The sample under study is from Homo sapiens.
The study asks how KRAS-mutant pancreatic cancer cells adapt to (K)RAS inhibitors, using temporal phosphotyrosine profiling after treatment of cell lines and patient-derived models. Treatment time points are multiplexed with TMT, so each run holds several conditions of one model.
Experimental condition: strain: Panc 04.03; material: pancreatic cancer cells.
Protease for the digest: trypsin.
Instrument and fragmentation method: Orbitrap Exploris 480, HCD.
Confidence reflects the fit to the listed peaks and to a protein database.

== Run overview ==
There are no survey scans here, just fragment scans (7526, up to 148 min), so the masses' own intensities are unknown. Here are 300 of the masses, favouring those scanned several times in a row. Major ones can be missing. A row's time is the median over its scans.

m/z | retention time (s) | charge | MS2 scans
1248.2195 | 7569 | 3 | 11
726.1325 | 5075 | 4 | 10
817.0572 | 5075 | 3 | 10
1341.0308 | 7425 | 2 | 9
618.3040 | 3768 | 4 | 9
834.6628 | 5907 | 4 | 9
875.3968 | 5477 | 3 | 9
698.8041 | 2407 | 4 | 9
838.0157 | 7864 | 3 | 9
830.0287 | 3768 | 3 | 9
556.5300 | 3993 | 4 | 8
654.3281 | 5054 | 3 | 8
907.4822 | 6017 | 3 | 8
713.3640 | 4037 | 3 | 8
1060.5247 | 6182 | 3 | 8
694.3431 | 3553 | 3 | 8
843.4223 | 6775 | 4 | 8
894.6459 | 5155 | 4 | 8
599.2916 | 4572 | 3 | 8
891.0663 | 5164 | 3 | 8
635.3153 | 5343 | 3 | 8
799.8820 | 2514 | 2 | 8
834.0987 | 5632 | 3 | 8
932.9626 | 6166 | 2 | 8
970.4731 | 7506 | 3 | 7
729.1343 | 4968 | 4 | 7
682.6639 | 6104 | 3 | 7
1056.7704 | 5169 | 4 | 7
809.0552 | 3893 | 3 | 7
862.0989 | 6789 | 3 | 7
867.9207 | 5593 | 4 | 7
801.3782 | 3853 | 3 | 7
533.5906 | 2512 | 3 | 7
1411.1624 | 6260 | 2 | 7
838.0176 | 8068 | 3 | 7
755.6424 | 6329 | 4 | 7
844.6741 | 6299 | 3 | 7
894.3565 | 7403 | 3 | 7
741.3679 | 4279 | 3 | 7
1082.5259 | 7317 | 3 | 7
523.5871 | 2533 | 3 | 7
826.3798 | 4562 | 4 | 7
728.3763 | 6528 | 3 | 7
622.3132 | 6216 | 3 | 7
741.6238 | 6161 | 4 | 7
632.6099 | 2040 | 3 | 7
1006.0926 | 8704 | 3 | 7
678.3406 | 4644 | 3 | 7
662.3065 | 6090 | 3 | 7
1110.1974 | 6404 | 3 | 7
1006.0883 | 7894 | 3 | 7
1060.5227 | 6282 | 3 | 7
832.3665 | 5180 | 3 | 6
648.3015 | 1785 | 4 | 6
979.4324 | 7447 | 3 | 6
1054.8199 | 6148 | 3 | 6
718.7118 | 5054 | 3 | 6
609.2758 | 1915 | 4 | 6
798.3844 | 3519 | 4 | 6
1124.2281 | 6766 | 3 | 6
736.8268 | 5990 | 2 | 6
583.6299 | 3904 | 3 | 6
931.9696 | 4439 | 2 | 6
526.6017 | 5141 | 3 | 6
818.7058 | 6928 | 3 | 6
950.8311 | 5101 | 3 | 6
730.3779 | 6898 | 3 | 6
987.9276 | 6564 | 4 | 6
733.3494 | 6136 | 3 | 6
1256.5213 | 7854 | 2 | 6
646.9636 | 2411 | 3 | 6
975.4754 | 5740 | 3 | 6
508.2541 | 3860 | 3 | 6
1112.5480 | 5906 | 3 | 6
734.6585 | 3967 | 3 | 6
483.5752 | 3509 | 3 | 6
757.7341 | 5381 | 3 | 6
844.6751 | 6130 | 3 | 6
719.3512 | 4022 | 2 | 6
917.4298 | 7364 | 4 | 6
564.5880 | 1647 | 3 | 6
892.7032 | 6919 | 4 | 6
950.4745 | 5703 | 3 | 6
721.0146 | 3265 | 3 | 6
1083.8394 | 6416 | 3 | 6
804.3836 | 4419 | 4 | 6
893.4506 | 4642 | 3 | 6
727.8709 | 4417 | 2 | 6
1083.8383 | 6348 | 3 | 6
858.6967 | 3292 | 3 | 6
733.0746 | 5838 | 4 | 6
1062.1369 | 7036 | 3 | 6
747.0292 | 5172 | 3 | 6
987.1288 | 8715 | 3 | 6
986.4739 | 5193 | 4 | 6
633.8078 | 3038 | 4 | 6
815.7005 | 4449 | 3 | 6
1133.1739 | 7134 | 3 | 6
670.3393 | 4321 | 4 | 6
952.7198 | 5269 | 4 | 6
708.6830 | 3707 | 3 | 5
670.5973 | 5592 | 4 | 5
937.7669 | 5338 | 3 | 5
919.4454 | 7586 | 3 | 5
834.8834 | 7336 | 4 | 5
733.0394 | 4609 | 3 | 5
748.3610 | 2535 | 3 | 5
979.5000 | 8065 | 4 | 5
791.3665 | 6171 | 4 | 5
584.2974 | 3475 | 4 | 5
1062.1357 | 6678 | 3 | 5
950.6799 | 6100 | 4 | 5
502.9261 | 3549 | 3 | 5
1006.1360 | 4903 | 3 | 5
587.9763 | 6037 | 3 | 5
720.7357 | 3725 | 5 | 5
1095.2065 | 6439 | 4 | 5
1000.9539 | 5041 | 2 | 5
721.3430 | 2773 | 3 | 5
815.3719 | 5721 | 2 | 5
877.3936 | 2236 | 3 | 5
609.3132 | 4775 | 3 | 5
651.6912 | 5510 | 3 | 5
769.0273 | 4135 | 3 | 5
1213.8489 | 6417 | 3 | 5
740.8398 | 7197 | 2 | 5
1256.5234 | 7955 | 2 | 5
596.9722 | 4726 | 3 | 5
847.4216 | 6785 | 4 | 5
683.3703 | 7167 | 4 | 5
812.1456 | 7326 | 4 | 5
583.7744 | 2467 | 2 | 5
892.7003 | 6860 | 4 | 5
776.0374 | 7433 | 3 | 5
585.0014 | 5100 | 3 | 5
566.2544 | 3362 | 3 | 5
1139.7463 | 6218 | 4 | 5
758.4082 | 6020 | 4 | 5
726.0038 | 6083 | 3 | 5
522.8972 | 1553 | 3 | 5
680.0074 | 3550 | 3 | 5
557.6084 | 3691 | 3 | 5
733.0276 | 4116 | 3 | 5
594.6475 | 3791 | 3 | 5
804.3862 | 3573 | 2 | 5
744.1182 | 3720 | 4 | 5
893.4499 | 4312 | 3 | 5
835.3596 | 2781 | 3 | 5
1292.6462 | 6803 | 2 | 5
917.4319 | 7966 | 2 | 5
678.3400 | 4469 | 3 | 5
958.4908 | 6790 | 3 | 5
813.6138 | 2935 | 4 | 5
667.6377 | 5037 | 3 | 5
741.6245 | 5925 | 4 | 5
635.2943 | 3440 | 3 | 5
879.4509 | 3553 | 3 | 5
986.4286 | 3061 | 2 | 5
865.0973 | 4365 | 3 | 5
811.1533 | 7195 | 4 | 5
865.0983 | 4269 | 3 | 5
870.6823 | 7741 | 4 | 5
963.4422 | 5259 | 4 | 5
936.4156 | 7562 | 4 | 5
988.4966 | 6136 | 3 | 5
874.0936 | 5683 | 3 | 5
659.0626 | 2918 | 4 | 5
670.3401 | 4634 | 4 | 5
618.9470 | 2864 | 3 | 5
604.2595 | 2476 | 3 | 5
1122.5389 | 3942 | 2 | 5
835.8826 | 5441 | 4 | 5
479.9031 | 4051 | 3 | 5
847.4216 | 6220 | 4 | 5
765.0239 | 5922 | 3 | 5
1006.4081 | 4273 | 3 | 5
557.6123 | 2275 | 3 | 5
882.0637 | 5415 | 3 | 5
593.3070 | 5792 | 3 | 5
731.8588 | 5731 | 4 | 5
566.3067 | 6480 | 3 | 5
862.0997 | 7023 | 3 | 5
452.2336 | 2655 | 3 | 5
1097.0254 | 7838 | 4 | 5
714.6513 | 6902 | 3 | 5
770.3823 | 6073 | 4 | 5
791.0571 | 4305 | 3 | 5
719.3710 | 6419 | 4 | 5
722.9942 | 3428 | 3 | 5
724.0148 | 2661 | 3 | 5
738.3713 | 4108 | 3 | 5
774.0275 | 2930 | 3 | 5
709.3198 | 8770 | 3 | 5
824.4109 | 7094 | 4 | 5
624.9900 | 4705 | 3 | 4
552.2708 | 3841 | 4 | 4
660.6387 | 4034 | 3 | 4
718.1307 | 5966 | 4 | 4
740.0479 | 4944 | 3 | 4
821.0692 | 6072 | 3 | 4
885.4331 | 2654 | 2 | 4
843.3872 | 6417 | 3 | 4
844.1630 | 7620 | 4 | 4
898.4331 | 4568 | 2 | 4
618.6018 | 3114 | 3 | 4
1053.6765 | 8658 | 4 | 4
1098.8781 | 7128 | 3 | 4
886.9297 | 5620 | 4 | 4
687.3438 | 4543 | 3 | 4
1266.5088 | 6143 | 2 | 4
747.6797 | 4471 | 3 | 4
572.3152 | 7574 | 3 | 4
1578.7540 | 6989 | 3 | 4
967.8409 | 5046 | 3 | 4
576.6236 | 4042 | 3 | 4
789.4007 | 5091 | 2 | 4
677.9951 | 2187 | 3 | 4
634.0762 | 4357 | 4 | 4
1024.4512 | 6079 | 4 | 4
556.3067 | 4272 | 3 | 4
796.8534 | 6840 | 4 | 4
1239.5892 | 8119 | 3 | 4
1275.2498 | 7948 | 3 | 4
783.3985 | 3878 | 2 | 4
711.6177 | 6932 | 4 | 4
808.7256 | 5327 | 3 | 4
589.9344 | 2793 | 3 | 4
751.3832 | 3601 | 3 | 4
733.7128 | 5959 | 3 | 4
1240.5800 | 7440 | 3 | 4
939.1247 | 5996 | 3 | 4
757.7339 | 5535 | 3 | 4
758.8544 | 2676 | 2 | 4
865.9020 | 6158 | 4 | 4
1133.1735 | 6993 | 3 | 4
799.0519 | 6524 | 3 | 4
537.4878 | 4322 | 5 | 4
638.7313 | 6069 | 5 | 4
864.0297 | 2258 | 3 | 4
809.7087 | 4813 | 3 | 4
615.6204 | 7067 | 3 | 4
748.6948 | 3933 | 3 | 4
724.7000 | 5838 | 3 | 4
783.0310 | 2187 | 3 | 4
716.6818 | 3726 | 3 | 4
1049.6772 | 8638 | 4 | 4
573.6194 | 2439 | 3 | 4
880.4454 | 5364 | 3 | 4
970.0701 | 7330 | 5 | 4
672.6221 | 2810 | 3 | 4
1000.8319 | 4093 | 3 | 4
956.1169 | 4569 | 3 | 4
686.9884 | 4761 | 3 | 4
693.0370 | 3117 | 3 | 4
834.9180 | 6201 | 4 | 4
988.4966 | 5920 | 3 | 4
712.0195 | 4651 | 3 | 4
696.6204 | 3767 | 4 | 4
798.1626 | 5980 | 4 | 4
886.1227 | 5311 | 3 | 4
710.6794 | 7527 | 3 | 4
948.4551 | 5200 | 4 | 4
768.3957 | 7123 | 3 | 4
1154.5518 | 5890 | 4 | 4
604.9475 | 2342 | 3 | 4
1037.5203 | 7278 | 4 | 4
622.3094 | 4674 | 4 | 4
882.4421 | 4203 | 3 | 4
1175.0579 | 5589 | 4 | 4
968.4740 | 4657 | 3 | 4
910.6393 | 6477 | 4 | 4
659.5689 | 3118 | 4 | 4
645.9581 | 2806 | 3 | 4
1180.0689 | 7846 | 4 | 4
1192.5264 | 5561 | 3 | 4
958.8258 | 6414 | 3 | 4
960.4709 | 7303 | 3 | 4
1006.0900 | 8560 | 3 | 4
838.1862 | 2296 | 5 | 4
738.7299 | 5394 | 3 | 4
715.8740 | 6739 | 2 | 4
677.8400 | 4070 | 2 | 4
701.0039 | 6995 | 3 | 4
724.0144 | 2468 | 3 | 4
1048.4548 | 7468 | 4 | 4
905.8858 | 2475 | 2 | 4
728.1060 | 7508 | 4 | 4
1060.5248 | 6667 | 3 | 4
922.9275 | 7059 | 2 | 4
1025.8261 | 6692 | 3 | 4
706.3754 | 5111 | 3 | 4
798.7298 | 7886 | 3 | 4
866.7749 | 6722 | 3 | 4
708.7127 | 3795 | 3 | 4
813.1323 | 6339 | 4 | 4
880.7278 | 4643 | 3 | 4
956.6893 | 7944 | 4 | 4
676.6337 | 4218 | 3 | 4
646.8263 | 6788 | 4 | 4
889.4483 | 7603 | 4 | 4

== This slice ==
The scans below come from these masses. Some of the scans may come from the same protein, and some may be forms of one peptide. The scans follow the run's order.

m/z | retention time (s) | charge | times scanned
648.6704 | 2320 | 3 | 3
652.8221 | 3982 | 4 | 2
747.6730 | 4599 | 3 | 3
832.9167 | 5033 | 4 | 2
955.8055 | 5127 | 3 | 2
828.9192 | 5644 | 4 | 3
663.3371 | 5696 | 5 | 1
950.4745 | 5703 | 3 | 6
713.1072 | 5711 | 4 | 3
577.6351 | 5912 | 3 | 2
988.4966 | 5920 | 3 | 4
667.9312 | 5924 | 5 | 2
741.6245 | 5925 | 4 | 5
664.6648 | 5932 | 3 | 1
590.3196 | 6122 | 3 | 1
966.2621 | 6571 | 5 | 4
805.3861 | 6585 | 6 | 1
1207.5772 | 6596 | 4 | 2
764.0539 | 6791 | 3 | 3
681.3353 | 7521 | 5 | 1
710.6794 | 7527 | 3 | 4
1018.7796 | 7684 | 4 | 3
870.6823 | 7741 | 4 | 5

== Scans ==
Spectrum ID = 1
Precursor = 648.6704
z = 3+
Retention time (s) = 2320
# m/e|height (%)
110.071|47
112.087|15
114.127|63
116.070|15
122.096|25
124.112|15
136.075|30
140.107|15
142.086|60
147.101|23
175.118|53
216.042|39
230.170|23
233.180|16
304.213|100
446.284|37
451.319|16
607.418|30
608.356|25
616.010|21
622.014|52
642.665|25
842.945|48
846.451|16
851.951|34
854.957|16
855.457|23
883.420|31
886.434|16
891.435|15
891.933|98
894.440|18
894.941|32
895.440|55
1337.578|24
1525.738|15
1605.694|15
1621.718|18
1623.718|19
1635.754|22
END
Ranked matches:
1. [TMTpro]-TTTIY[Phospho]EEDK[TMTpro]R: probable
Ion assignments: 112.087 [imm. R-NH3], 136.075 [imm. Y], 175.118 [y1+], 216.042 [imm. Y(ph)], 304.213 [y2++], 607.418 [y2+], 608.356 [b3+], 616.010 [parent-H3PO4+++], 642.665 [parent-H2O+++], 1337.578 [b8+]

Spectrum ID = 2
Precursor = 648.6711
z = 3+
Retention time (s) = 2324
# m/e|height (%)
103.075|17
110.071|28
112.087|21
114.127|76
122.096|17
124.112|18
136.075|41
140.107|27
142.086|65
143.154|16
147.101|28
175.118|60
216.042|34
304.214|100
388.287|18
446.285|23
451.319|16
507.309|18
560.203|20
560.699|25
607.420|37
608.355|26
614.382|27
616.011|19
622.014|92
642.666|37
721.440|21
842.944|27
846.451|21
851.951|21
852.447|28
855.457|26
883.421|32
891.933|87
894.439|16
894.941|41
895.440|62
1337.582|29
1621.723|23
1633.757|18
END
Same precursor as scan 1 and at about the same time. Recurring here: that scan's b3+, b8+, y1+, y2+ and y2++.
Ranked matches:
1. [TMTpro]-TTTIY[Phospho]EEDK[TMTpro]R: secure
Ion assignments: 112.087 [imm. R-NH3], 136.075 [imm. Y], 175.118 [y1+], 216.042 [imm. Y(ph)], 304.214 [y2++], 507.309 [b2+], 607.420 [y2+], 608.355 [b3+], 616.011 [parent-H3PO4+++], 642.666 [parent-H2O+++], 721.440 [b4+], 1337.582 [b8+]

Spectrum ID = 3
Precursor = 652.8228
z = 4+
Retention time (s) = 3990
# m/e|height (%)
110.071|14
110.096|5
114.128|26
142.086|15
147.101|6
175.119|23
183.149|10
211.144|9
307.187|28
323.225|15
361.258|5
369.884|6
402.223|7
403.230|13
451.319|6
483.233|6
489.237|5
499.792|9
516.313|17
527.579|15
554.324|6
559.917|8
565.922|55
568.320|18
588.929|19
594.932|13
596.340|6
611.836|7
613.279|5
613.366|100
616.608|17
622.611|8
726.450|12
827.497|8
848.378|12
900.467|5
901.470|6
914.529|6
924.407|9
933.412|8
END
Ranked matches:
1. [TMTpro]-DK[TMTpro]ASFRNY[Phospho]T[Phospho]SGPLLDR: outside chance
2. [TMTpro]-DK[TMTpro]ASFRNY[Phospho]TS[Phospho]GPLLDR: outside chance
3. [TMTpro]-DK[TMTpro]AS[Phospho]FRNY[Phospho]TSGPLLDR: outside chance
Ion assignments (top candidate): 175.119 [y1+], 307.187 [y5++], 403.230 [y3+], 516.313 [y4+], 596.340 [y5-NH3+], 613.366 [y5+]

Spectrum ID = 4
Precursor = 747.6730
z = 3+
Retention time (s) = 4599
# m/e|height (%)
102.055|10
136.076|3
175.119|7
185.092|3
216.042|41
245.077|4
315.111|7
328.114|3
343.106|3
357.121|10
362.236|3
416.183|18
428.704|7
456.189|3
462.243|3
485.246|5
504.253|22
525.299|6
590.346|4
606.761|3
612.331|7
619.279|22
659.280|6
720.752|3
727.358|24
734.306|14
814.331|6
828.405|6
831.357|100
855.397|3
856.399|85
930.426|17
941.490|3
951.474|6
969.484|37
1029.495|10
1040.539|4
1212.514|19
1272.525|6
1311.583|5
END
Ranked matches:
1. [TMTpro]-GYSDEIY[Phospho]VVPDDSQNR: secure
Ion assignments: 102.055 [imm. E], 136.076 [imm. Y], 175.119 [y1+], 216.042 [imm. Y(ph)], 245.077 [int(DE)], 315.111 [int(Y[Phospho]V-CO)], 328.114 [int(PDD)], 343.106 [int(Y[Phospho]V)], 357.121 [int(IY[Phospho])], 362.236 [b1+], 416.183 [y7++], 456.189 [int(IY[Phospho]V)], 504.253 [y4+], 525.299 [b2+], 612.331 [b3+], 619.279 [y5+], 727.358 [b4+], 734.306 [y6+], 814.331 [y7-NH3+], 828.405 [a5+], 831.357 [y7+], 856.399 [b5+], 930.426 [y8+], 941.490 [a6+], 951.474 [b6-H2O+], 969.484 [b6+], 1029.495 [y9+], 1212.514 [b7+], 1272.525 [y10+], 1311.583 [b8+]

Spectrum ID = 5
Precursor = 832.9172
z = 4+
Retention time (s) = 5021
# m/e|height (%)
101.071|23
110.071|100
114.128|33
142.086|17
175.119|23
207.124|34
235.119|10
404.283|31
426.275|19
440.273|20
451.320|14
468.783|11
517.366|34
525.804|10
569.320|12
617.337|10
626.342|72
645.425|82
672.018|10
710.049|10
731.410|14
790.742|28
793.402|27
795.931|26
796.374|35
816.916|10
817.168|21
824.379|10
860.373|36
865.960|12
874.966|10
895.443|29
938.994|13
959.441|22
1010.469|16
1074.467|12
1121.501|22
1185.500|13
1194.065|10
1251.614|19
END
Ranked matches:
1. [TMTpro]-VIQPHGGGSNPLEGTQHLQDVPY[Phospho]VM[Oxidation]VR: secure
Ion assignments: 101.071 [imm. Q], 110.071 [imm. H], 175.119 [y1+], 207.124 [int(PH-CO)], 235.119 [int(PH)], 404.283 [b1+], 440.273 [b5++], 468.783 [b6++], 517.366 [b2+], 525.804 [b8++], 569.320 [b9++], 617.337 [b10-H2O++], 626.342 [b10++], 645.425 [b3+], 672.018 [b17+++], 731.410 [b12++], 790.742 [b20+++], 795.931 [b13++], 796.374 [y6-CH4SO+], 816.916 [parent-CH4SO++++], 817.168 [parent-CH4SO++++ isotope], 860.373 [y6+], 865.960 [b15-H2O++], 874.966 [b15++], 895.443 [y7-CH4SO+], 938.994 [b16++], 959.441 [y7+], 1010.469 [y8-CH4SO+], 1074.467 [y8+], 1185.500 [y9-NH3+], 1251.614 [y10-CH4SO+]

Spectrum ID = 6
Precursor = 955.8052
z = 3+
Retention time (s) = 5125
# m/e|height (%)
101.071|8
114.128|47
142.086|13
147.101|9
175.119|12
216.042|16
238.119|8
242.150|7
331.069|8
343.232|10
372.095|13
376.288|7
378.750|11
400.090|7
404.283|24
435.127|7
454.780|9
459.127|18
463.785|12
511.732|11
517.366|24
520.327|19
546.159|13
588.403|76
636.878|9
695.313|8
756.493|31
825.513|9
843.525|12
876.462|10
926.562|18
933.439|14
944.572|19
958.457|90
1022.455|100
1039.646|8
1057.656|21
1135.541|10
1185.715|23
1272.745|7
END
Ranked matches:
1. [TMTpro]-VLAPASTLQSSY[Phospho]QIPTENSM[Oxidation]TAR: probable
Ion assignments: 101.071 [imm. Q], 175.119 [y1+], 216.042 [imm. Y(ph)], 242.150 [int(LQ)], 331.069 [int(SY[Phospho])], 372.095 [int(Y[Phospho]Q)], 376.288 [a1+], 404.283 [b1+], 459.127 [int(SY[Phospho]Q)], 511.732 [y9++], 517.366 [b2+], 546.159 [int(QSSY[Phospho])], 588.403 [b3+], 695.313 [y6+], 756.493 [b5+], 825.513 [b6-H2O+], 843.525 [b6+], 926.562 [b7-H2O+], 944.572 [b7+], 958.457 [y9-CH4SO+], 1022.455 [y9+], 1039.646 [b8-H2O+], 1057.656 [b8+], 1135.541 [y10+], 1185.715 [b9+], 1272.745 [b10+]

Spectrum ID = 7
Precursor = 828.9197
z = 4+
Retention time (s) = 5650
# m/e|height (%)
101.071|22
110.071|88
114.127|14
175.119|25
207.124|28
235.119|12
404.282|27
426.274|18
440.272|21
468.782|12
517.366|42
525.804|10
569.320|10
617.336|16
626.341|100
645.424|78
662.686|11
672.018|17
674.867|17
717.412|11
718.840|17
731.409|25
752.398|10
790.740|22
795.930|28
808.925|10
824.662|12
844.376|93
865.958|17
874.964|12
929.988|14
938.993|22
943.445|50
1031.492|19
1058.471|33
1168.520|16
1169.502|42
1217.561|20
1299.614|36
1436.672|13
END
Relative to scan 5, this peptide measures about 15.99 Da lighter. The peaks in common include that scan's b10++, b12++, b13++, b15++, b16++, b17+++, b20+++ and y1+. Shifted by that mass: scan 5's y6+ to 844.376, y7+ to 943.445, y8+ to 1058.471.
Ranked matches:
1. [TMTpro]-VIQPHGGGSNPLEGTQHLQDVPY[Phospho]VMVR: secure
Ion assignments: 101.071 [imm. Q], 110.071 [imm. H], 175.119 [y1+], 207.124 [int(PH-CO)], 235.119 [int(PH)], 404.282 [b1+], 440.272 [b5++], 468.782 [b6++], 517.366 [b2+], 525.804 [b8++], 569.320 [b9++], 617.336 [b10-H2O++], 626.341 [b10++], 645.424 [b3+], 672.018 [b17+++], 674.867 [b11++], 718.840 [y11++], 731.409 [b12++], 752.398 [b19+++], 790.740 [b20+++], 795.930 [b13++], 824.662 [parent-NH3++++], 844.376 [y6+], 865.958 [b15-H2O++], 874.964 [b15++], 929.988 [b16-H2O++], 938.993 [b16++], 943.445 [y7+], 1031.492 [y17++], 1058.471 [y8+], 1168.520 [y9-H2O+], 1169.502 [y9-NH3+], 1217.561 [y22++], 1299.614 [y10+], 1436.672 [y11+]

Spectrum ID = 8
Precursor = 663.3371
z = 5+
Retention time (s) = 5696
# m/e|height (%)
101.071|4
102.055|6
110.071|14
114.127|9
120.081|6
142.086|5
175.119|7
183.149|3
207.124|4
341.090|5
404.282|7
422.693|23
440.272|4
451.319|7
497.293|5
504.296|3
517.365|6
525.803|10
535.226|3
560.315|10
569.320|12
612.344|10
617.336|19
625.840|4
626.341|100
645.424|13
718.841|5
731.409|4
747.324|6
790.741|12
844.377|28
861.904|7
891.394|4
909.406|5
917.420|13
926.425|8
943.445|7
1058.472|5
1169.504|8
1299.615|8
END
Same neutral mass as scan 7, in a different charge state. The peaks in common include that scan's b12++, b20+++, y1+, y6+, y7+, y8+, y10+ and y11++.
Ranked matches:
1. [TMTpro]-VIQPHGGGSNPLEGTQHLQDVPY[Phospho]VMVR: secure
Ion assignments: 101.071 [imm. Q], 102.055 [imm. E], 110.071 [imm. H], 175.119 [y1+], 341.090 [int(PY[Phospho])], 404.282 [b1+], 422.693 [y6++], 440.272 [b5++], 497.293 [b7++], 504.296 [y4+], 517.365 [b2+], 525.803 [b8++], 560.315 [b9-H2O++], 569.320 [b9++], 617.336 [b10-H2O++], 626.341 [b10++], 645.424 [b3+], 718.841 [y11++], 731.409 [b12++], 747.324 [y5+], 790.741 [b20+++], 844.377 [y6+], 861.904 [y14++], 917.420 [y15-H2O++], 926.425 [y15++], 943.445 [y7+], 1058.472 [y8+], 1169.504 [y9-NH3+], 1299.615 [y10+]

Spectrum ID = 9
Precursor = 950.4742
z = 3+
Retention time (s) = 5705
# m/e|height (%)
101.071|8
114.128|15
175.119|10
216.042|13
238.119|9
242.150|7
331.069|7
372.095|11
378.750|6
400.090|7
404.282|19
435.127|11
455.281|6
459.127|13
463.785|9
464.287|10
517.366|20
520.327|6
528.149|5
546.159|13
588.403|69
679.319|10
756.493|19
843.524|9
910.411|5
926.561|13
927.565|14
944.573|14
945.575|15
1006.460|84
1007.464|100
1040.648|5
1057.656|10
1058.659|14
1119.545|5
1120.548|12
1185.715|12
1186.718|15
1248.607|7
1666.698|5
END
Compared with scan 6, the neutral mass is about 15.99 Da lighter. Recurring here: scan 6's b2+, b3+, b5+, b6+, b7+, b8+, b9+ and y1+. Shifted by that mass: scan 6's y6+ to 679.319, y9+ to 1006.460, y10+ to 1119.545.
Ranked matches:
1. [TMTpro]-VLAPASTLQSSY[Phospho]QIPTENSMTAR: probable
2. [TMTpro]-VLAPASTLQSS[Phospho]YQIPTENSMTAR: outside chance
Ion assignments (top candidate): 101.071 [imm. Q], 175.119 [y1+], 216.042 [imm. Y(ph)], 242.150 [int(LQ)], 331.069 [int(SY[Phospho])], 372.095 [int(Y[Phospho]Q)], 404.282 [b1+], 459.127 [int(SY[Phospho]Q)], 517.366 [b2+], 546.159 [int(QSSY[Phospho])], 588.403 [b3+], 679.319 [y6+], 756.493 [b5+], 843.524 [b6+], 926.561 [b7-H2O+], 927.565 [b7-H2O+ isotope], 944.573 [b7+], 945.575 [b7+ isotope], 1006.460 [y9+], 1007.464 [y9+ isotope], 1057.656 [b8+], 1119.545 [y10+], 1185.715 [b9+], 1186.718 [b9+ isotope]

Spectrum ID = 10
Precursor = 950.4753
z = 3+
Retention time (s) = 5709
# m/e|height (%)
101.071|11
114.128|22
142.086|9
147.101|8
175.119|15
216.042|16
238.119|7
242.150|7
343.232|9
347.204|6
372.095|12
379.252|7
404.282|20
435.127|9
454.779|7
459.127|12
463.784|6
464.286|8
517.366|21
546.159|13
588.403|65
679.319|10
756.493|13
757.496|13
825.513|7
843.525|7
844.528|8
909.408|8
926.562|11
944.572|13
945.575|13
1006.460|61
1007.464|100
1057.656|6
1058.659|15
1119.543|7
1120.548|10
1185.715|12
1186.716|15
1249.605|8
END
Same precursor as scan 9 and at about the same time. Shared peaks include scan 9's b6+, b7+, b8+, b9+, y1+, y6+, y9+ and y10+.
Ranked matches:
1. [TMTpro]-VLAPASTLQSSY[Phospho]QIPTENSMTAR: probable
2. [TMTpro]-VLAPASTLQSS[Phospho]YQIPTENSMTAR: outside chance
3. [TMTpro]-VLAPASTLQS[Phospho]SYQIPTENSMTAR: outside chance
Ion assignments (top candidate): 101.071 [imm. Q], 175.119 [y1+], 216.042 [imm. Y(ph)], 242.150 [int(LQ)], 347.204 [y3+], 372.095 [int(Y[Phospho]Q)], 404.282 [b1+], 459.127 [int(SY[Phospho]Q)], 517.366 [b2+], 546.159 [int(QSSY[Phospho])], 588.403 [b3+], 679.319 [y6+], 756.493 [b5+], 825.513 [b6-H2O+], 843.525 [b6+], 909.408 [y8+], 926.562 [b7-H2O+], 944.572 [b7+], 945.575 [b7+ isotope], 1006.460 [y9+], 1057.656 [b8+], 1119.543 [y10+], 1185.715 [b9+], 1186.716 [b9+ isotope]

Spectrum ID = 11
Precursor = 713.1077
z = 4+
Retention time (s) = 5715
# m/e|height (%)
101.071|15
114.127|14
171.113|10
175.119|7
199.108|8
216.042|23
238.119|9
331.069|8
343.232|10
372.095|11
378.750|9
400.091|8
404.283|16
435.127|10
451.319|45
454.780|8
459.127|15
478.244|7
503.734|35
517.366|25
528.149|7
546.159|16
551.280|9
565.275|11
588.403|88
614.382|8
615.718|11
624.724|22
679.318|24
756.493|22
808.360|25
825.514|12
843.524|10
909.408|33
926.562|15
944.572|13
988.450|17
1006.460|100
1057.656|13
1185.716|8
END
Same neutral mass as scan 9, in a different charge state and at about the same time. Recurring here: that scan's b5+, b6+, b7+, b8+, b9+, y1+, y6+ and y9+.
Ranked matches:
1. [TMTpro]-VLAPASTLQSSY[Phospho]QIPTENSMTAR: favoured
2. [TMTpro]-VLAPASTLQSS[Phospho]YQIPTENSMTAR: outside chance
3. [TMTpro]-VLAPASTLQS[Phospho]SYQIPTENSMTAR: outside chance
Ion assignments (top candidate): 101.071 [imm. Q], 171.113 [int(PT-CO)], 175.119 [y1+], 199.108 [int(PT)], 216.042 [imm. Y(ph)], 331.069 [int(SY[Phospho])], 372.095 [int(Y[Phospho]Q)], 404.283 [b1+], 459.127 [int(SY[Phospho]Q)], 478.244 [y4+], 503.734 [y9++], 517.366 [b2+], 546.159 [int(QSSY[Phospho])], 565.275 [y5+], 588.403 [b3+], 679.318 [y6+], 756.493 [b5+], 808.360 [y7+], 825.514 [b6-H2O+], 843.524 [b6+], 909.408 [y8+], 926.562 [b7-H2O+], 944.572 [b7+], 988.450 [y9-H2O+], 1006.460 [y9+], 1057.656 [b8+], 1185.716 [b9+]

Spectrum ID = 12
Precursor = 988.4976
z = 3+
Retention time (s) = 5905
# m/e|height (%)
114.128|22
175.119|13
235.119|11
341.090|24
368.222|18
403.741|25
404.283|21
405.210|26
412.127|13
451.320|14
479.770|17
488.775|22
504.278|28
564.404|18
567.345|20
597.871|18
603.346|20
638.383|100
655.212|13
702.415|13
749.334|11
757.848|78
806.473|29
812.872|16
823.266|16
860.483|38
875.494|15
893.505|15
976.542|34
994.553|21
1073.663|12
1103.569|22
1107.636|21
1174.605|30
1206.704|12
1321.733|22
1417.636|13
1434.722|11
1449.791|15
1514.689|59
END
Ranked matches:
1. [TMTpro]-VYAPASTLVDQPY[Phospho]ANEGTVVVTER: secure
Ion assignments: 175.119 [y1+], 341.090 [int(PY[Phospho])], 404.283 [b1+], 405.210 [y3+], 412.127 [int(PY[Phospho]A)], 504.278 [y4+], 567.345 [b2+], 603.346 [y5+], 638.383 [b3+], 655.212 [int(PY[Phospho]ANE)], 702.415 [y6+], 749.334 [y13-NH3++], 757.848 [y13++], 806.473 [b5+], 812.872 [y14-H2O++], 860.483 [y8+], 875.494 [b6-H2O+], 893.505 [b6+], 976.542 [b7-H2O+], 994.553 [b7+], 1103.569 [y10+], 1107.636 [b8+], 1174.605 [y11+], 1206.704 [b9+], 1321.733 [b10+], 1417.636 [y12+], 1449.791 [b11+], 1514.689 [y13+]

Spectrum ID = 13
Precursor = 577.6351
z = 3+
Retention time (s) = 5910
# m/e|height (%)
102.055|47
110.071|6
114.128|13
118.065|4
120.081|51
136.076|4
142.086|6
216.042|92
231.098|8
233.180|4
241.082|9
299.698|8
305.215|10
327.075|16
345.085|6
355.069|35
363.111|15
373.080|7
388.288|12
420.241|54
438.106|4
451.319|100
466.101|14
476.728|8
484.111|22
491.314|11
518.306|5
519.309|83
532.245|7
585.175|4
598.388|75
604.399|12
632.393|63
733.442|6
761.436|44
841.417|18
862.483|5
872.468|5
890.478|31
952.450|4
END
Ranked matches:
1. [TMTpro]-DVIEEY[Phospho]FK[TMTpro]: secure
Ion assignments: 102.055 [imm. E], 120.081 [imm. F], 136.076 [imm. Y], 216.042 [imm. Y(ph)], 299.698 [y2++], 305.215 [tag ion], 345.085 [int(EY[Phospho]-CO)], 355.069 [int(EY[Phospho]-H2O)], 373.080 [int(EY[Phospho])], 420.241 [b1+], 451.319 [y1+], 476.728 [y4-H2O++], 491.314 [a2+], 519.309 [b2+], 598.388 [y2+], 604.399 [a3+], 632.393 [b3+], 733.442 [a4+], 761.436 [b4+], 841.417 [y3+], 862.483 [a5+], 872.468 [b5-H2O+], 890.478 [b5+], 952.450 [y4-H2O+]

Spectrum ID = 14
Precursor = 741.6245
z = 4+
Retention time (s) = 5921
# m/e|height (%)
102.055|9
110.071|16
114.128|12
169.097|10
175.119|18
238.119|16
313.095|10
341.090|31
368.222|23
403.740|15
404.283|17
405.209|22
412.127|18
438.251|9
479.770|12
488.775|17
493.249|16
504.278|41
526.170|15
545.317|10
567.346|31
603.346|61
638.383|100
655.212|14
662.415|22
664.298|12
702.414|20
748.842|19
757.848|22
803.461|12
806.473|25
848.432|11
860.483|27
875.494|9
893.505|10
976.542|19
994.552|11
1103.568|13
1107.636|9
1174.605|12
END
The same neutral mass as scan 12, in a different charge state and at about the same time. Shared peaks include scan 12's y3+, y4+, y5+, y6+, y8+, y10+, y11+ and y13++.
Ranked matches:
1. [TMTpro]-VYAPASTLVDQPY[Phospho]ANEGTVVVTER: secure
Ion assignments: 102.055 [imm. E], 169.097 [int(AP)], 175.119 [y1+], 313.095 [int(PY[Phospho]-CO)], 341.090 [int(PY[Phospho])], 404.283 [b1+], 405.209 [y3+], 412.127 [int(PY[Phospho]A)], 504.278 [y4+], 526.170 [int(PY[Phospho]AN)], 567.346 [b2+], 603.346 [y5+], 638.383 [b3+], 655.212 [int(PY[Phospho]ANE)], 702.414 [y6+], 748.842 [y13-H2O++], 757.848 [y13++], 803.461 [y7+], 806.473 [b5+], 860.483 [y8+], 875.494 [b6-H2O+], 893.505 [b6+], 976.542 [b7-H2O+], 994.552 [b7+], 1103.568 [y10+], 1107.636 [b8+], 1174.605 [y11+]

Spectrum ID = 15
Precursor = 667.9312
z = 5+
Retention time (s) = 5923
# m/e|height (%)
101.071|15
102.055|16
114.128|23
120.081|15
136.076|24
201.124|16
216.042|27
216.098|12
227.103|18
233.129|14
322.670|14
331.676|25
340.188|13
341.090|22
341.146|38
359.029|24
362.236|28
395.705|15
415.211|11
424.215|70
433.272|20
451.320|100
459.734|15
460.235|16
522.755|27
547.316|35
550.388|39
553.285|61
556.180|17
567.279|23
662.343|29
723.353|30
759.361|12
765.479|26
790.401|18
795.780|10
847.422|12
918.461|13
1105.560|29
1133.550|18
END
Ranked matches:
1. [TMTpro]-GANDQGASGALSSDLELPENPY[Phospho]SQVK[TMTpro]: secure
Ion assignments: 101.071 [imm. Q], 102.055 [imm. E], 136.076 [imm. Y], 201.124 [int(LS)], 216.042 [imm. Y(ph)], 216.098 [int(SQ)], 227.103 [int(PE)], 340.188 [int(ELP)], 341.090 [int(PY[Phospho])], 341.146 [int(PEN)], 362.236 [b1+], 433.272 [b2+], 451.320 [y1+], 547.316 [b3+], 550.388 [y2+], 553.285 [y6++], 556.180 [int(PY[Phospho]SQ)], 662.343 [b4+], 723.353 [y9++], 765.479 [y4+], 790.401 [b5+], 847.422 [b6+], 918.461 [b7+], 1105.560 [y6+], 1133.550 [b10+]

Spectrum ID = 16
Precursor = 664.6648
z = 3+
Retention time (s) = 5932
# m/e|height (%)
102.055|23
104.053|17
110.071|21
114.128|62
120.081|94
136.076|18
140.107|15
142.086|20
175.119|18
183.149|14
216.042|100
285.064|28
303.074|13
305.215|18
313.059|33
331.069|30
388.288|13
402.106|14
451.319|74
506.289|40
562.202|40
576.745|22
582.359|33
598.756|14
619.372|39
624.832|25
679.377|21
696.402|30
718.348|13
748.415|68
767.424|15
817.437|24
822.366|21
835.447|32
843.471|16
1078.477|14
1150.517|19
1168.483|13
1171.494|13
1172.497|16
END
Ranked matches:
1. [TMTpro]-NSLESY[Phospho]AFNMK[TMTpro]: secure
Ion assignments: 102.055 [imm. E], 104.053 [imm. M], 120.081 [imm. F], 136.076 [imm. Y], 216.042 [imm. Y(ph)], 303.074 [int(SY[Phospho]-CO)], 305.215 [tag ion], 313.059 [int(SY[Phospho]-H2O)], 331.069 [int(SY[Phospho])], 402.106 [int(SY[Phospho]A)], 451.319 [y1+], 506.289 [b2+], 582.359 [y2+], 619.372 [b3+], 679.377 [y3-NH3+], 696.402 [y3+], 748.415 [b4+], 817.437 [b5-H2O+], 835.447 [b5+], 843.471 [y4+], 1078.477 [b6+]

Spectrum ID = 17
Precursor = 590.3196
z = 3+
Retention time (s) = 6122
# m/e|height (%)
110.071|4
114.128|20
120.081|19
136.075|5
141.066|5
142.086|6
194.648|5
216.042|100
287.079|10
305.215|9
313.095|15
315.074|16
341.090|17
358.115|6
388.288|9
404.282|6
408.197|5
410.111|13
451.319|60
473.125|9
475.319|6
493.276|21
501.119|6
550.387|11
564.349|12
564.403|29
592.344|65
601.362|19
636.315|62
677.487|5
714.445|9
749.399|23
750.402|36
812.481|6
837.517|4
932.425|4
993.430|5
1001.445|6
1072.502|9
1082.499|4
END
Ranked matches:
1. [TMTpro]-MGVPY[Phospho]C[Carbamidomethyl]IIK[TMTpro]: secure
Ion assignments: 136.075 [imm. Y], 216.042 [imm. Y(ph)], 305.215 [tag ion], 451.319 [y1+], 493.276 [b2+], 501.119 [int(PY[Phospho]C[Carbamidomethyl])], 564.349 [a3+], 564.403 [y2+], 592.344 [b3+], 677.487 [y3+], 837.517 [y4+], 932.425 [b5+]

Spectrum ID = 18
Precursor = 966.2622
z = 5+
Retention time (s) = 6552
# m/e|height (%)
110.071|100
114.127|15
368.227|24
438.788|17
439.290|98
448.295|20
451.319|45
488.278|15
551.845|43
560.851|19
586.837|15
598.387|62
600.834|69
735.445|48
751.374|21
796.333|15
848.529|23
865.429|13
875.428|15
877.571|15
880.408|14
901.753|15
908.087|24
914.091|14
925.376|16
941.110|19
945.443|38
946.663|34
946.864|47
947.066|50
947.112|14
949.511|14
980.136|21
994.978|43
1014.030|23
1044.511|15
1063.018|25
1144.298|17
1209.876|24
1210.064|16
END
Ranked matches:
1. [TMTpro]-AK[TMTpro]S[Phospho]PQPPVEEEDEHFDDTVVC[Carbamidomethyl]LDTYNC[Carbamidomethyl]DLHFK[TMTpro]: probable
Ion assignments: 110.071 [imm. H], 368.227 [y3++], 439.290 [b3-H3PO4++], 451.319 [y1+], 488.278 [b3++], 551.845 [b5-H3PO4++], 598.387 [y2+], 600.834 [b5++], 735.445 [y3+], 751.374 [y9++], 848.529 [y4+], 865.429 [y11++], 877.571 [b3-H3PO4+], 880.408 [b17+++], 901.753 [y19+++], 914.091 [b18+++], 945.443 [y12++], 946.663 [parent-H3PO4^5], 946.864 [parent-H3PO4^5 isotope], 947.066 [parent-H3PO4^5 2nd isotope], 947.112 [b19+++], 949.511 [b12-H3PO4++], 980.136 [b20+++], 994.978 [y13++], 1014.030 [b13-H3PO4++], 1044.511 [y14++], 1063.018 [b13++], 1209.876 [y27+++], 1210.064 [y17++]

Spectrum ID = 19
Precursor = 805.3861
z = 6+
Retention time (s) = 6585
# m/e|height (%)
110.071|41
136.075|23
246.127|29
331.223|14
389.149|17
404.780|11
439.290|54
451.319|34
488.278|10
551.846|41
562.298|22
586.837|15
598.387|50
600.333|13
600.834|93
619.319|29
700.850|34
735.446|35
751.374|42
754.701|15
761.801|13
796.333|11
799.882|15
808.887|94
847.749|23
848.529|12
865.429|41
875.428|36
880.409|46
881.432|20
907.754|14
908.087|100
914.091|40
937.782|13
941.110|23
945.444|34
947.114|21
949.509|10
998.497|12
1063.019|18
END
The same neutral mass as scan 18, at another charge. The peaks in common include that scan's b19+++, y1+, y2+, y3+, y4+, y9++, y11++ and y12++.
Ranked matches:
1. [TMTpro]-AK[TMTpro]S[Phospho]PQPPVEEEDEHFDDTVVC[Carbamidomethyl]LDTYNC[Carbamidomethyl]DLHFK[TMTpro]: secure
Ion assignments: 110.071 [imm. H], 136.075 [imm. Y], 389.149 [int(C[Carbamidomethyl]LD)], 404.780 [b2++], 439.290 [b3-H3PO4++], 451.319 [y1+], 488.278 [b3++], 551.846 [b5-H3PO4++], 562.298 [y6++], 598.387 [y2+], 600.834 [b5++], 619.319 [y7++], 700.850 [y8++], 735.446 [y3+], 751.374 [y9++], 754.701 [b14+++], 799.882 [y10-H2O++], 808.887 [y10++], 848.529 [y4+], 865.429 [y11++], 880.409 [b17+++], 914.091 [b18+++], 945.444 [y12++], 947.114 [b19+++], 949.509 [b12-H3PO4++], 998.497 [b12++], 1063.019 [b13++]

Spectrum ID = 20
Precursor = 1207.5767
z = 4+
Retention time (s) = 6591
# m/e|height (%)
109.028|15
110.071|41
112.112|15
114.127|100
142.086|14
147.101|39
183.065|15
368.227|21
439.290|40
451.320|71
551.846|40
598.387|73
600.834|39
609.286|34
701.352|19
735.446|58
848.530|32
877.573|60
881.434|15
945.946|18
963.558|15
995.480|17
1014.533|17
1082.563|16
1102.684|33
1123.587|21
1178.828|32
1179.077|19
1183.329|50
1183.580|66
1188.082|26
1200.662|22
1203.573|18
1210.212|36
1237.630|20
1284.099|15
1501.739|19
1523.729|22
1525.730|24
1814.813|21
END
The same neutral mass as scan 18, in a different charge state. The peaks in common include scan 18's b5++, y1+, y2+, y3+, y3++ and y4+.
Ranked matches:
1. [TMTpro]-AK[TMTpro]S[Phospho]PQPPVEEEDEHFDDTVVC[Carbamidomethyl]LDTYNC[Carbamidomethyl]DLHFK[TMTpro]: probable
Ion assignments: 110.071 [imm. H], 368.227 [y3++], 439.290 [b3-H3PO4++], 451.320 [y1+], 551.846 [b5-H3PO4++], 598.387 [y2+], 600.834 [b5++], 735.446 [y3+], 848.530 [y4+], 877.573 [b3-H3PO4+], 963.558 [y5+], 1082.563 [b14-H3PO4++], 1102.684 [b5-H3PO4+], 1123.587 [y6+], 1200.662 [b5+], 1237.630 [y7+], 1501.739 [y9+]

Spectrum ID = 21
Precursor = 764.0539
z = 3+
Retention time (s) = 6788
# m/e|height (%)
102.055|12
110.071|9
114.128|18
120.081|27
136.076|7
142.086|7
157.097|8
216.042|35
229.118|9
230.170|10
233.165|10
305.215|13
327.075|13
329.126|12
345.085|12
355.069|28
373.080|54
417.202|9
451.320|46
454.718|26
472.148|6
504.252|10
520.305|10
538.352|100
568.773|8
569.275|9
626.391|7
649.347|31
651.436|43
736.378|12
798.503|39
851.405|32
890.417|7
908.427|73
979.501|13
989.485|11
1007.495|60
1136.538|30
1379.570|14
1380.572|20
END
Ranked matches:
1. [TMTpro]-SQESDGVEY[Phospho]IFISK[TMTpro]: secure
Ion assignments: 102.055 [imm. E], 120.081 [imm. F], 136.076 [imm. Y], 157.097 [int(GV)], 216.042 [imm. Y(ph)], 229.118 [int(VE)], 305.215 [tag ion], 345.085 [int(EY[Phospho]-CO)], 355.069 [int(EY[Phospho]-H2O)], 373.080 [int(EY[Phospho])], 451.320 [y1+], 472.148 [int(VEY[Phospho])], 520.305 [b2+], 538.352 [y2+], 649.347 [b3+], 651.436 [y3+], 736.378 [b4+], 798.503 [y4+], 851.405 [b5+], 890.417 [b6-H2O+], 908.427 [b6+], 979.501 [a7+], 989.485 [b7-H2O+], 1007.495 [b7+], 1136.538 [b8+], 1379.570 [b9+], 1380.572 [b9+ isotope]

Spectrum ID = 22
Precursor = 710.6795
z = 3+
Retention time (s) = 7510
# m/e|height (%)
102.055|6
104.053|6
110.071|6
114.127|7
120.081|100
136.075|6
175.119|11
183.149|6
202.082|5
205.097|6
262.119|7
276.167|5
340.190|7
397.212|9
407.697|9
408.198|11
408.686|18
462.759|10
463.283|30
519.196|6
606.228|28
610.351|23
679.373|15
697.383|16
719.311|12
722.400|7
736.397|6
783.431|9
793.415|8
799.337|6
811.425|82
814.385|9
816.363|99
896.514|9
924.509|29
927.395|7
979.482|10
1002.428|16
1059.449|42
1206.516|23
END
Ranked matches:
1. [TMTpro]-SAFSNLFGGEPLSY[Phospho]TR: secure
Ion assignments: 102.055 [imm. E], 120.081 [imm. F], 136.075 [imm. Y], 175.119 [y1+], 202.082 [int(SN)], 205.097 [int(FG)], 262.119 [int(FGG)], 276.167 [y2+], 408.686 [y6++], 463.283 [b2+], 519.196 [y3+], 606.228 [y4+], 610.351 [b3+], 679.373 [b4-H2O+], 697.383 [b4+], 719.311 [y5+], 783.431 [a5+], 793.415 [b5-H2O+], 799.337 [y6-NH3+], 811.425 [b5+], 816.363 [y6+], 896.514 [a6+], 924.509 [b6+], 927.395 [y7-H2O+], 1002.428 [y8+], 1059.449 [y9+], 1206.516 [y10+]

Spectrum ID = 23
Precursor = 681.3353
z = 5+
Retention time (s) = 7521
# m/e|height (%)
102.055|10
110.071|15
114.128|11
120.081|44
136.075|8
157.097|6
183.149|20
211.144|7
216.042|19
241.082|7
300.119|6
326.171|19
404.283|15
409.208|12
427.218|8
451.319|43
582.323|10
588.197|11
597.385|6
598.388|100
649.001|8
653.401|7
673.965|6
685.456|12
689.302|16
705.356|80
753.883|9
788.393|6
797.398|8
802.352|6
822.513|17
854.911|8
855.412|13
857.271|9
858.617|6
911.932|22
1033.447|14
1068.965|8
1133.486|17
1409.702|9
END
Ranked matches:
1. [TMTpro]-VPLAHPEDMDPSDNY[Phospho]AEPIDTIFK[TMTpro]: secure
Ion assignments: 102.055 [imm. E], 110.071 [imm. H], 120.081 [imm. F], 136.075 [imm. Y], 183.149 [int(PL-CO)], 211.144 [int(PL)], 216.042 [imm. Y(ph)], 300.119 [int(DPS)], 326.171 [int(PID)], 404.283 [b1+], 427.218 [int(PIDT)], 451.319 [y1+], 582.323 [b8++], 588.197 [int(PEDMD)], 598.388 [y2+], 685.456 [b4+], 705.356 [b10++], 753.883 [b11++], 788.393 [b12-H2O++], 797.398 [b12++], 822.513 [b5+], 854.911 [b13++], 855.412 [b13++ isotope], 911.932 [b14++], 1033.447 [b15++], 1068.965 [b16++], 1133.486 [b17++], 1409.702 [b10+]

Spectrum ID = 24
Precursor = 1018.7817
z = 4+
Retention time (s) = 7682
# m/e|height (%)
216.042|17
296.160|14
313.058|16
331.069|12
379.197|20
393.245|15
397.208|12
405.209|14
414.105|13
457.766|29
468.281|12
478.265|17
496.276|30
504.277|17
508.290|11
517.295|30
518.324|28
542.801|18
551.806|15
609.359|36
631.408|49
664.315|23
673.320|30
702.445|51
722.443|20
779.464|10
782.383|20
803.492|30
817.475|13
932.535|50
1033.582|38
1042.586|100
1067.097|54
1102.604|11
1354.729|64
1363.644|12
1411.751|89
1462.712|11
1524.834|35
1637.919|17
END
Ranked matches:
1. [TMTpro]-NVIATETSY[Phospho]VTGSTMPPTTVILGPSQPQSLIVTER: probable
2. [TMTpro]-NVIATETS[Phospho]YVTGSTMPPTTVILGPSQPQSLIVTER: outside chance
Ion assignments (top candidate): 216.042 [imm. Y(ph)], 296.160 [int(PPT)], 313.058 [int(SY[Phospho]-H2O)], 331.069 [int(SY[Phospho])], 397.208 [int(PPTT)], 405.209 [y3+], 496.276 [int(PPTTV)], 504.277 [y4+], 518.324 [b2+], 609.359 [int(PPTTVI)], 631.408 [b3+], 702.445 [b4+], 803.492 [b5+], 817.475 [y7+], 932.535 [b6+], 1033.582 [b7+], 1042.586 [y9+], 1067.097 [y20++], 1102.604 [b8-H2O+], 1354.729 [y12+], 1363.644 [b9+], 1411.751 [y13+], 1462.712 [b10+], 1524.834 [y14+], 1637.919 [y15+]

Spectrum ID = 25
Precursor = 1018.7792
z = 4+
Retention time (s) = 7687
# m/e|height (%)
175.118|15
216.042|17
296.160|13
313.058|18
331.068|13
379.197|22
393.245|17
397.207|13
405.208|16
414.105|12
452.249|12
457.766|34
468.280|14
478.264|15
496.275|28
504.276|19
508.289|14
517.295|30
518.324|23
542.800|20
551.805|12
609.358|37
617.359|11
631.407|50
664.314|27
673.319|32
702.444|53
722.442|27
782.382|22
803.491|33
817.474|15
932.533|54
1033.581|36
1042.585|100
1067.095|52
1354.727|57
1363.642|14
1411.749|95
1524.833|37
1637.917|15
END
The same precursor as scan 24 and at about the same time. Recurring here: that scan's y4+, y7+, y9+, y12+, y13+, y14+, y15+ and y20++.
Ranked matches:
1. [TMTpro]-NVIATETSY[Phospho]VTGSTMPPTTVILGPSQPQSLIVTER: probable
2. [TMTpro]-NVIATETS[Phospho]YVTGSTMPPTTVILGPSQPQSLIVTER: outside chance
Ion assignments (top candidate): 175.118 [y1+], 216.042 [imm. Y(ph)], 296.160 [int(PPT)], 313.058 [int(SY[Phospho]-H2O)], 331.068 [int(SY[Phospho])], 397.207 [int(PPTT)], 405.208 [y3+], 496.275 [int(PPTTV)], 504.276 [y4+], 518.324 [b2+], 609.358 [int(PPTTVI)], 617.359 [y5+], 631.407 [b3+], 702.444 [b4+], 803.491 [b5+], 817.474 [y7+], 932.533 [b6+], 1033.581 [b7+], 1042.585 [y9+], 1067.095 [y20++], 1354.727 [y12+], 1363.642 [b9+], 1411.749 [y13+], 1524.833 [y14+], 1637.917 [y15+]

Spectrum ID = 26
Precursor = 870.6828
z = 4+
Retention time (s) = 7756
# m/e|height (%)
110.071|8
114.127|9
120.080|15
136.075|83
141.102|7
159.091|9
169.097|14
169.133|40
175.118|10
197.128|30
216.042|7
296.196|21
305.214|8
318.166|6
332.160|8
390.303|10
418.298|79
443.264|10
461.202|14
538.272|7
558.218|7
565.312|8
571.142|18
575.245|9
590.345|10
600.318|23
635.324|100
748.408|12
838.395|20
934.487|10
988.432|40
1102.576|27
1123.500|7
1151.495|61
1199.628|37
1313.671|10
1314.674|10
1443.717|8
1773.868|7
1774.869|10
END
Ranked matches:
1. [TMTpro]-IPY[Phospho]DDYPVVFLPAYENPPAWIPPHER: probable
Ion assignments: 110.071 [imm. H], 120.080 [imm. F], 136.075 [imm. Y], 141.102 [int(PA-CO)], 159.091 [imm. W], 169.097 [int(PA)], 169.133 [int(PV-CO)], 175.118 [y1+], 197.128 [int(PV)], 216.042 [imm. Y(ph)], 296.196 [int(PVV)], 305.214 [tag ion], 318.166 [y5++], 332.160 [int(PAY)], 390.303 [a1+], 418.298 [b1+], 443.264 [int(PVVF)], 461.202 [int(PAYE)], 538.272 [y4+], 565.312 [int(PPAWI)], 571.142 [int(PY[Phospho]DD)], 575.245 [int(PAYEN)], 600.318 [y10++], 635.324 [y5+], 748.408 [y6+], 934.487 [y7+], 988.432 [b5+], 1102.576 [y9+], 1123.500 [a6+], 1151.495 [b6+], 1199.628 [y10+], 1313.671 [y11+], 1314.674 [y11+ isotope], 1773.868 [y15+], 1774.869 [y15+ isotope]

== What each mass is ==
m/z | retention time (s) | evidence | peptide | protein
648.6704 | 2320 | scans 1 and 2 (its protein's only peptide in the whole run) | [TMTpro]-TTTIY[Phospho]EEDK[TMTpro]R | KIF23 (rests on one peptide)
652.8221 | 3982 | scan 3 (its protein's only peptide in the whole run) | [TMTpro]-DK[TMTpro]ASFRNY[Phospho]T[Phospho]SGPLLDR (site uncertain) | MIOX (rests on one peptide)
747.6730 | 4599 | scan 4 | [TMTpro]-GYSDEIY[Phospho]VVPDDSQNR | ARHGAP5
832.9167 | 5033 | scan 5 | [TMTpro]-VIQPHGGGSNPLEGTQHLQDVPY[Phospho]VM[Oxidation]VR | DSG2
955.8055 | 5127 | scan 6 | [TMTpro]-VLAPASTLQSSY[Phospho]QIPTENSM[Oxidation]TAR | DSG2
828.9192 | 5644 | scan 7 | [TMTpro]-VIQPHGGGSNPLEGTQHLQDVPY[Phospho]VMVR | DSG2
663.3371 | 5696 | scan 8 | [TMTpro]-VIQPHGGGSNPLEGTQHLQDVPY[Phospho]VMVR | DSG2
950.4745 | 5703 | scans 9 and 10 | [TMTpro]-VLAPASTLQSSY[Phospho]QIPTENSMTAR (site uncertain) | DSG2
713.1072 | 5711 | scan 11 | [TMTpro]-VLAPASTLQSSY[Phospho]QIPTENSMTAR (site uncertain) | DSG2
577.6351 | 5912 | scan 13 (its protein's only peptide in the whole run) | [TMTpro]-DVIEEY[Phospho]FK[TMTpro] | RPS12 (rests on one peptide)
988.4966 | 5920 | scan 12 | [TMTpro]-VYAPASTLVDQPY[Phospho]ANEGTVVVTER | DSG2
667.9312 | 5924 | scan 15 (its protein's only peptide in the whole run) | [TMTpro]-GANDQGASGALSSDLELPENPY[Phospho]SQVK[TMTpro] | CGN (rests on one peptide)
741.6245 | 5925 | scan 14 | [TMTpro]-VYAPASTLVDQPY[Phospho]ANEGTVVVTER | DSG2
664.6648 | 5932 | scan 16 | [TMTpro]-NSLESY[Phospho]AFNMK[TMTpro] | HSPA8
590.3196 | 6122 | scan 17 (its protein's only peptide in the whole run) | [TMTpro]-MGVPY[Phospho]C[Carbamidomethyl]IIK[TMTpro] | RPL7A (rests on one peptide)
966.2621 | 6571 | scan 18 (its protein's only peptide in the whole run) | [TMTpro]-AK[TMTpro]S[Phospho]PQPPVEEEDEHFDDTVVC[Carbamidomethyl]LDTYNC[Carbamidomethyl]DLHFK[TMTpro] | HNRNPU (rests on one peptide)
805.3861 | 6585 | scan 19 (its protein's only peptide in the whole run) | [TMTpro]-AK[TMTpro]S[Phospho]PQPPVEEEDEHFDDTVVC[Carbamidomethyl]LDTYNC[Carbamidomethyl]DLHFK[TMTpro] | HNRNPU (rests on one peptide)
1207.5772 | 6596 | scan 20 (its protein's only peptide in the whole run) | [TMTpro]-AK[TMTpro]S[Phospho]PQPPVEEEDEHFDDTVVC[Carbamidomethyl]LDTYNC[Carbamidomethyl]DLHFK[TMTpro] | HNRNPU (rests on one peptide)
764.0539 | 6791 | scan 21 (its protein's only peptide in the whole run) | [TMTpro]-SQESDGVEY[Phospho]IFISK[TMTpro] | MPP7 (rests on one peptide)
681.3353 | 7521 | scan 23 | [TMTpro]-VPLAHPEDMDPSDNY[Phospho]AEPIDTIFK[TMTpro] | ARHGAP5
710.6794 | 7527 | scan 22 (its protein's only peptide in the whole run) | [TMTpro]-SAFSNLFGGEPLSY[Phospho]TR | TFRC (rests on one peptide)
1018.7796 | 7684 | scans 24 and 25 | [TMTpro]-NVIATETSY[Phospho]VTGSTMPPTTVILGPSQPQSLIVTER (site uncertain) | DSG2
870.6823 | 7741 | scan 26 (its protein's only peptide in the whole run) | [TMTpro]-IPY[Phospho]DDYPVVFLPAYENPPAWIPPHER | PDZD11 (rests on one peptide)

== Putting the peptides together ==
- Scans 4 and 23: 2 peptides of Rho GTPase-activating protein 5 (ARHGAP5, Q13017). These scans cover residues 1077-1100 and 1103-1118 of its 1502 residues.
- Scans 5, 6, 7, 8, 9, 10, 11, 12, 14, 24 and 25: 4 peptides of Desmoglein-2 (DSG2, Q14126). These scans cover residues 932-1017 and 1050-1072 of its 1118 residues.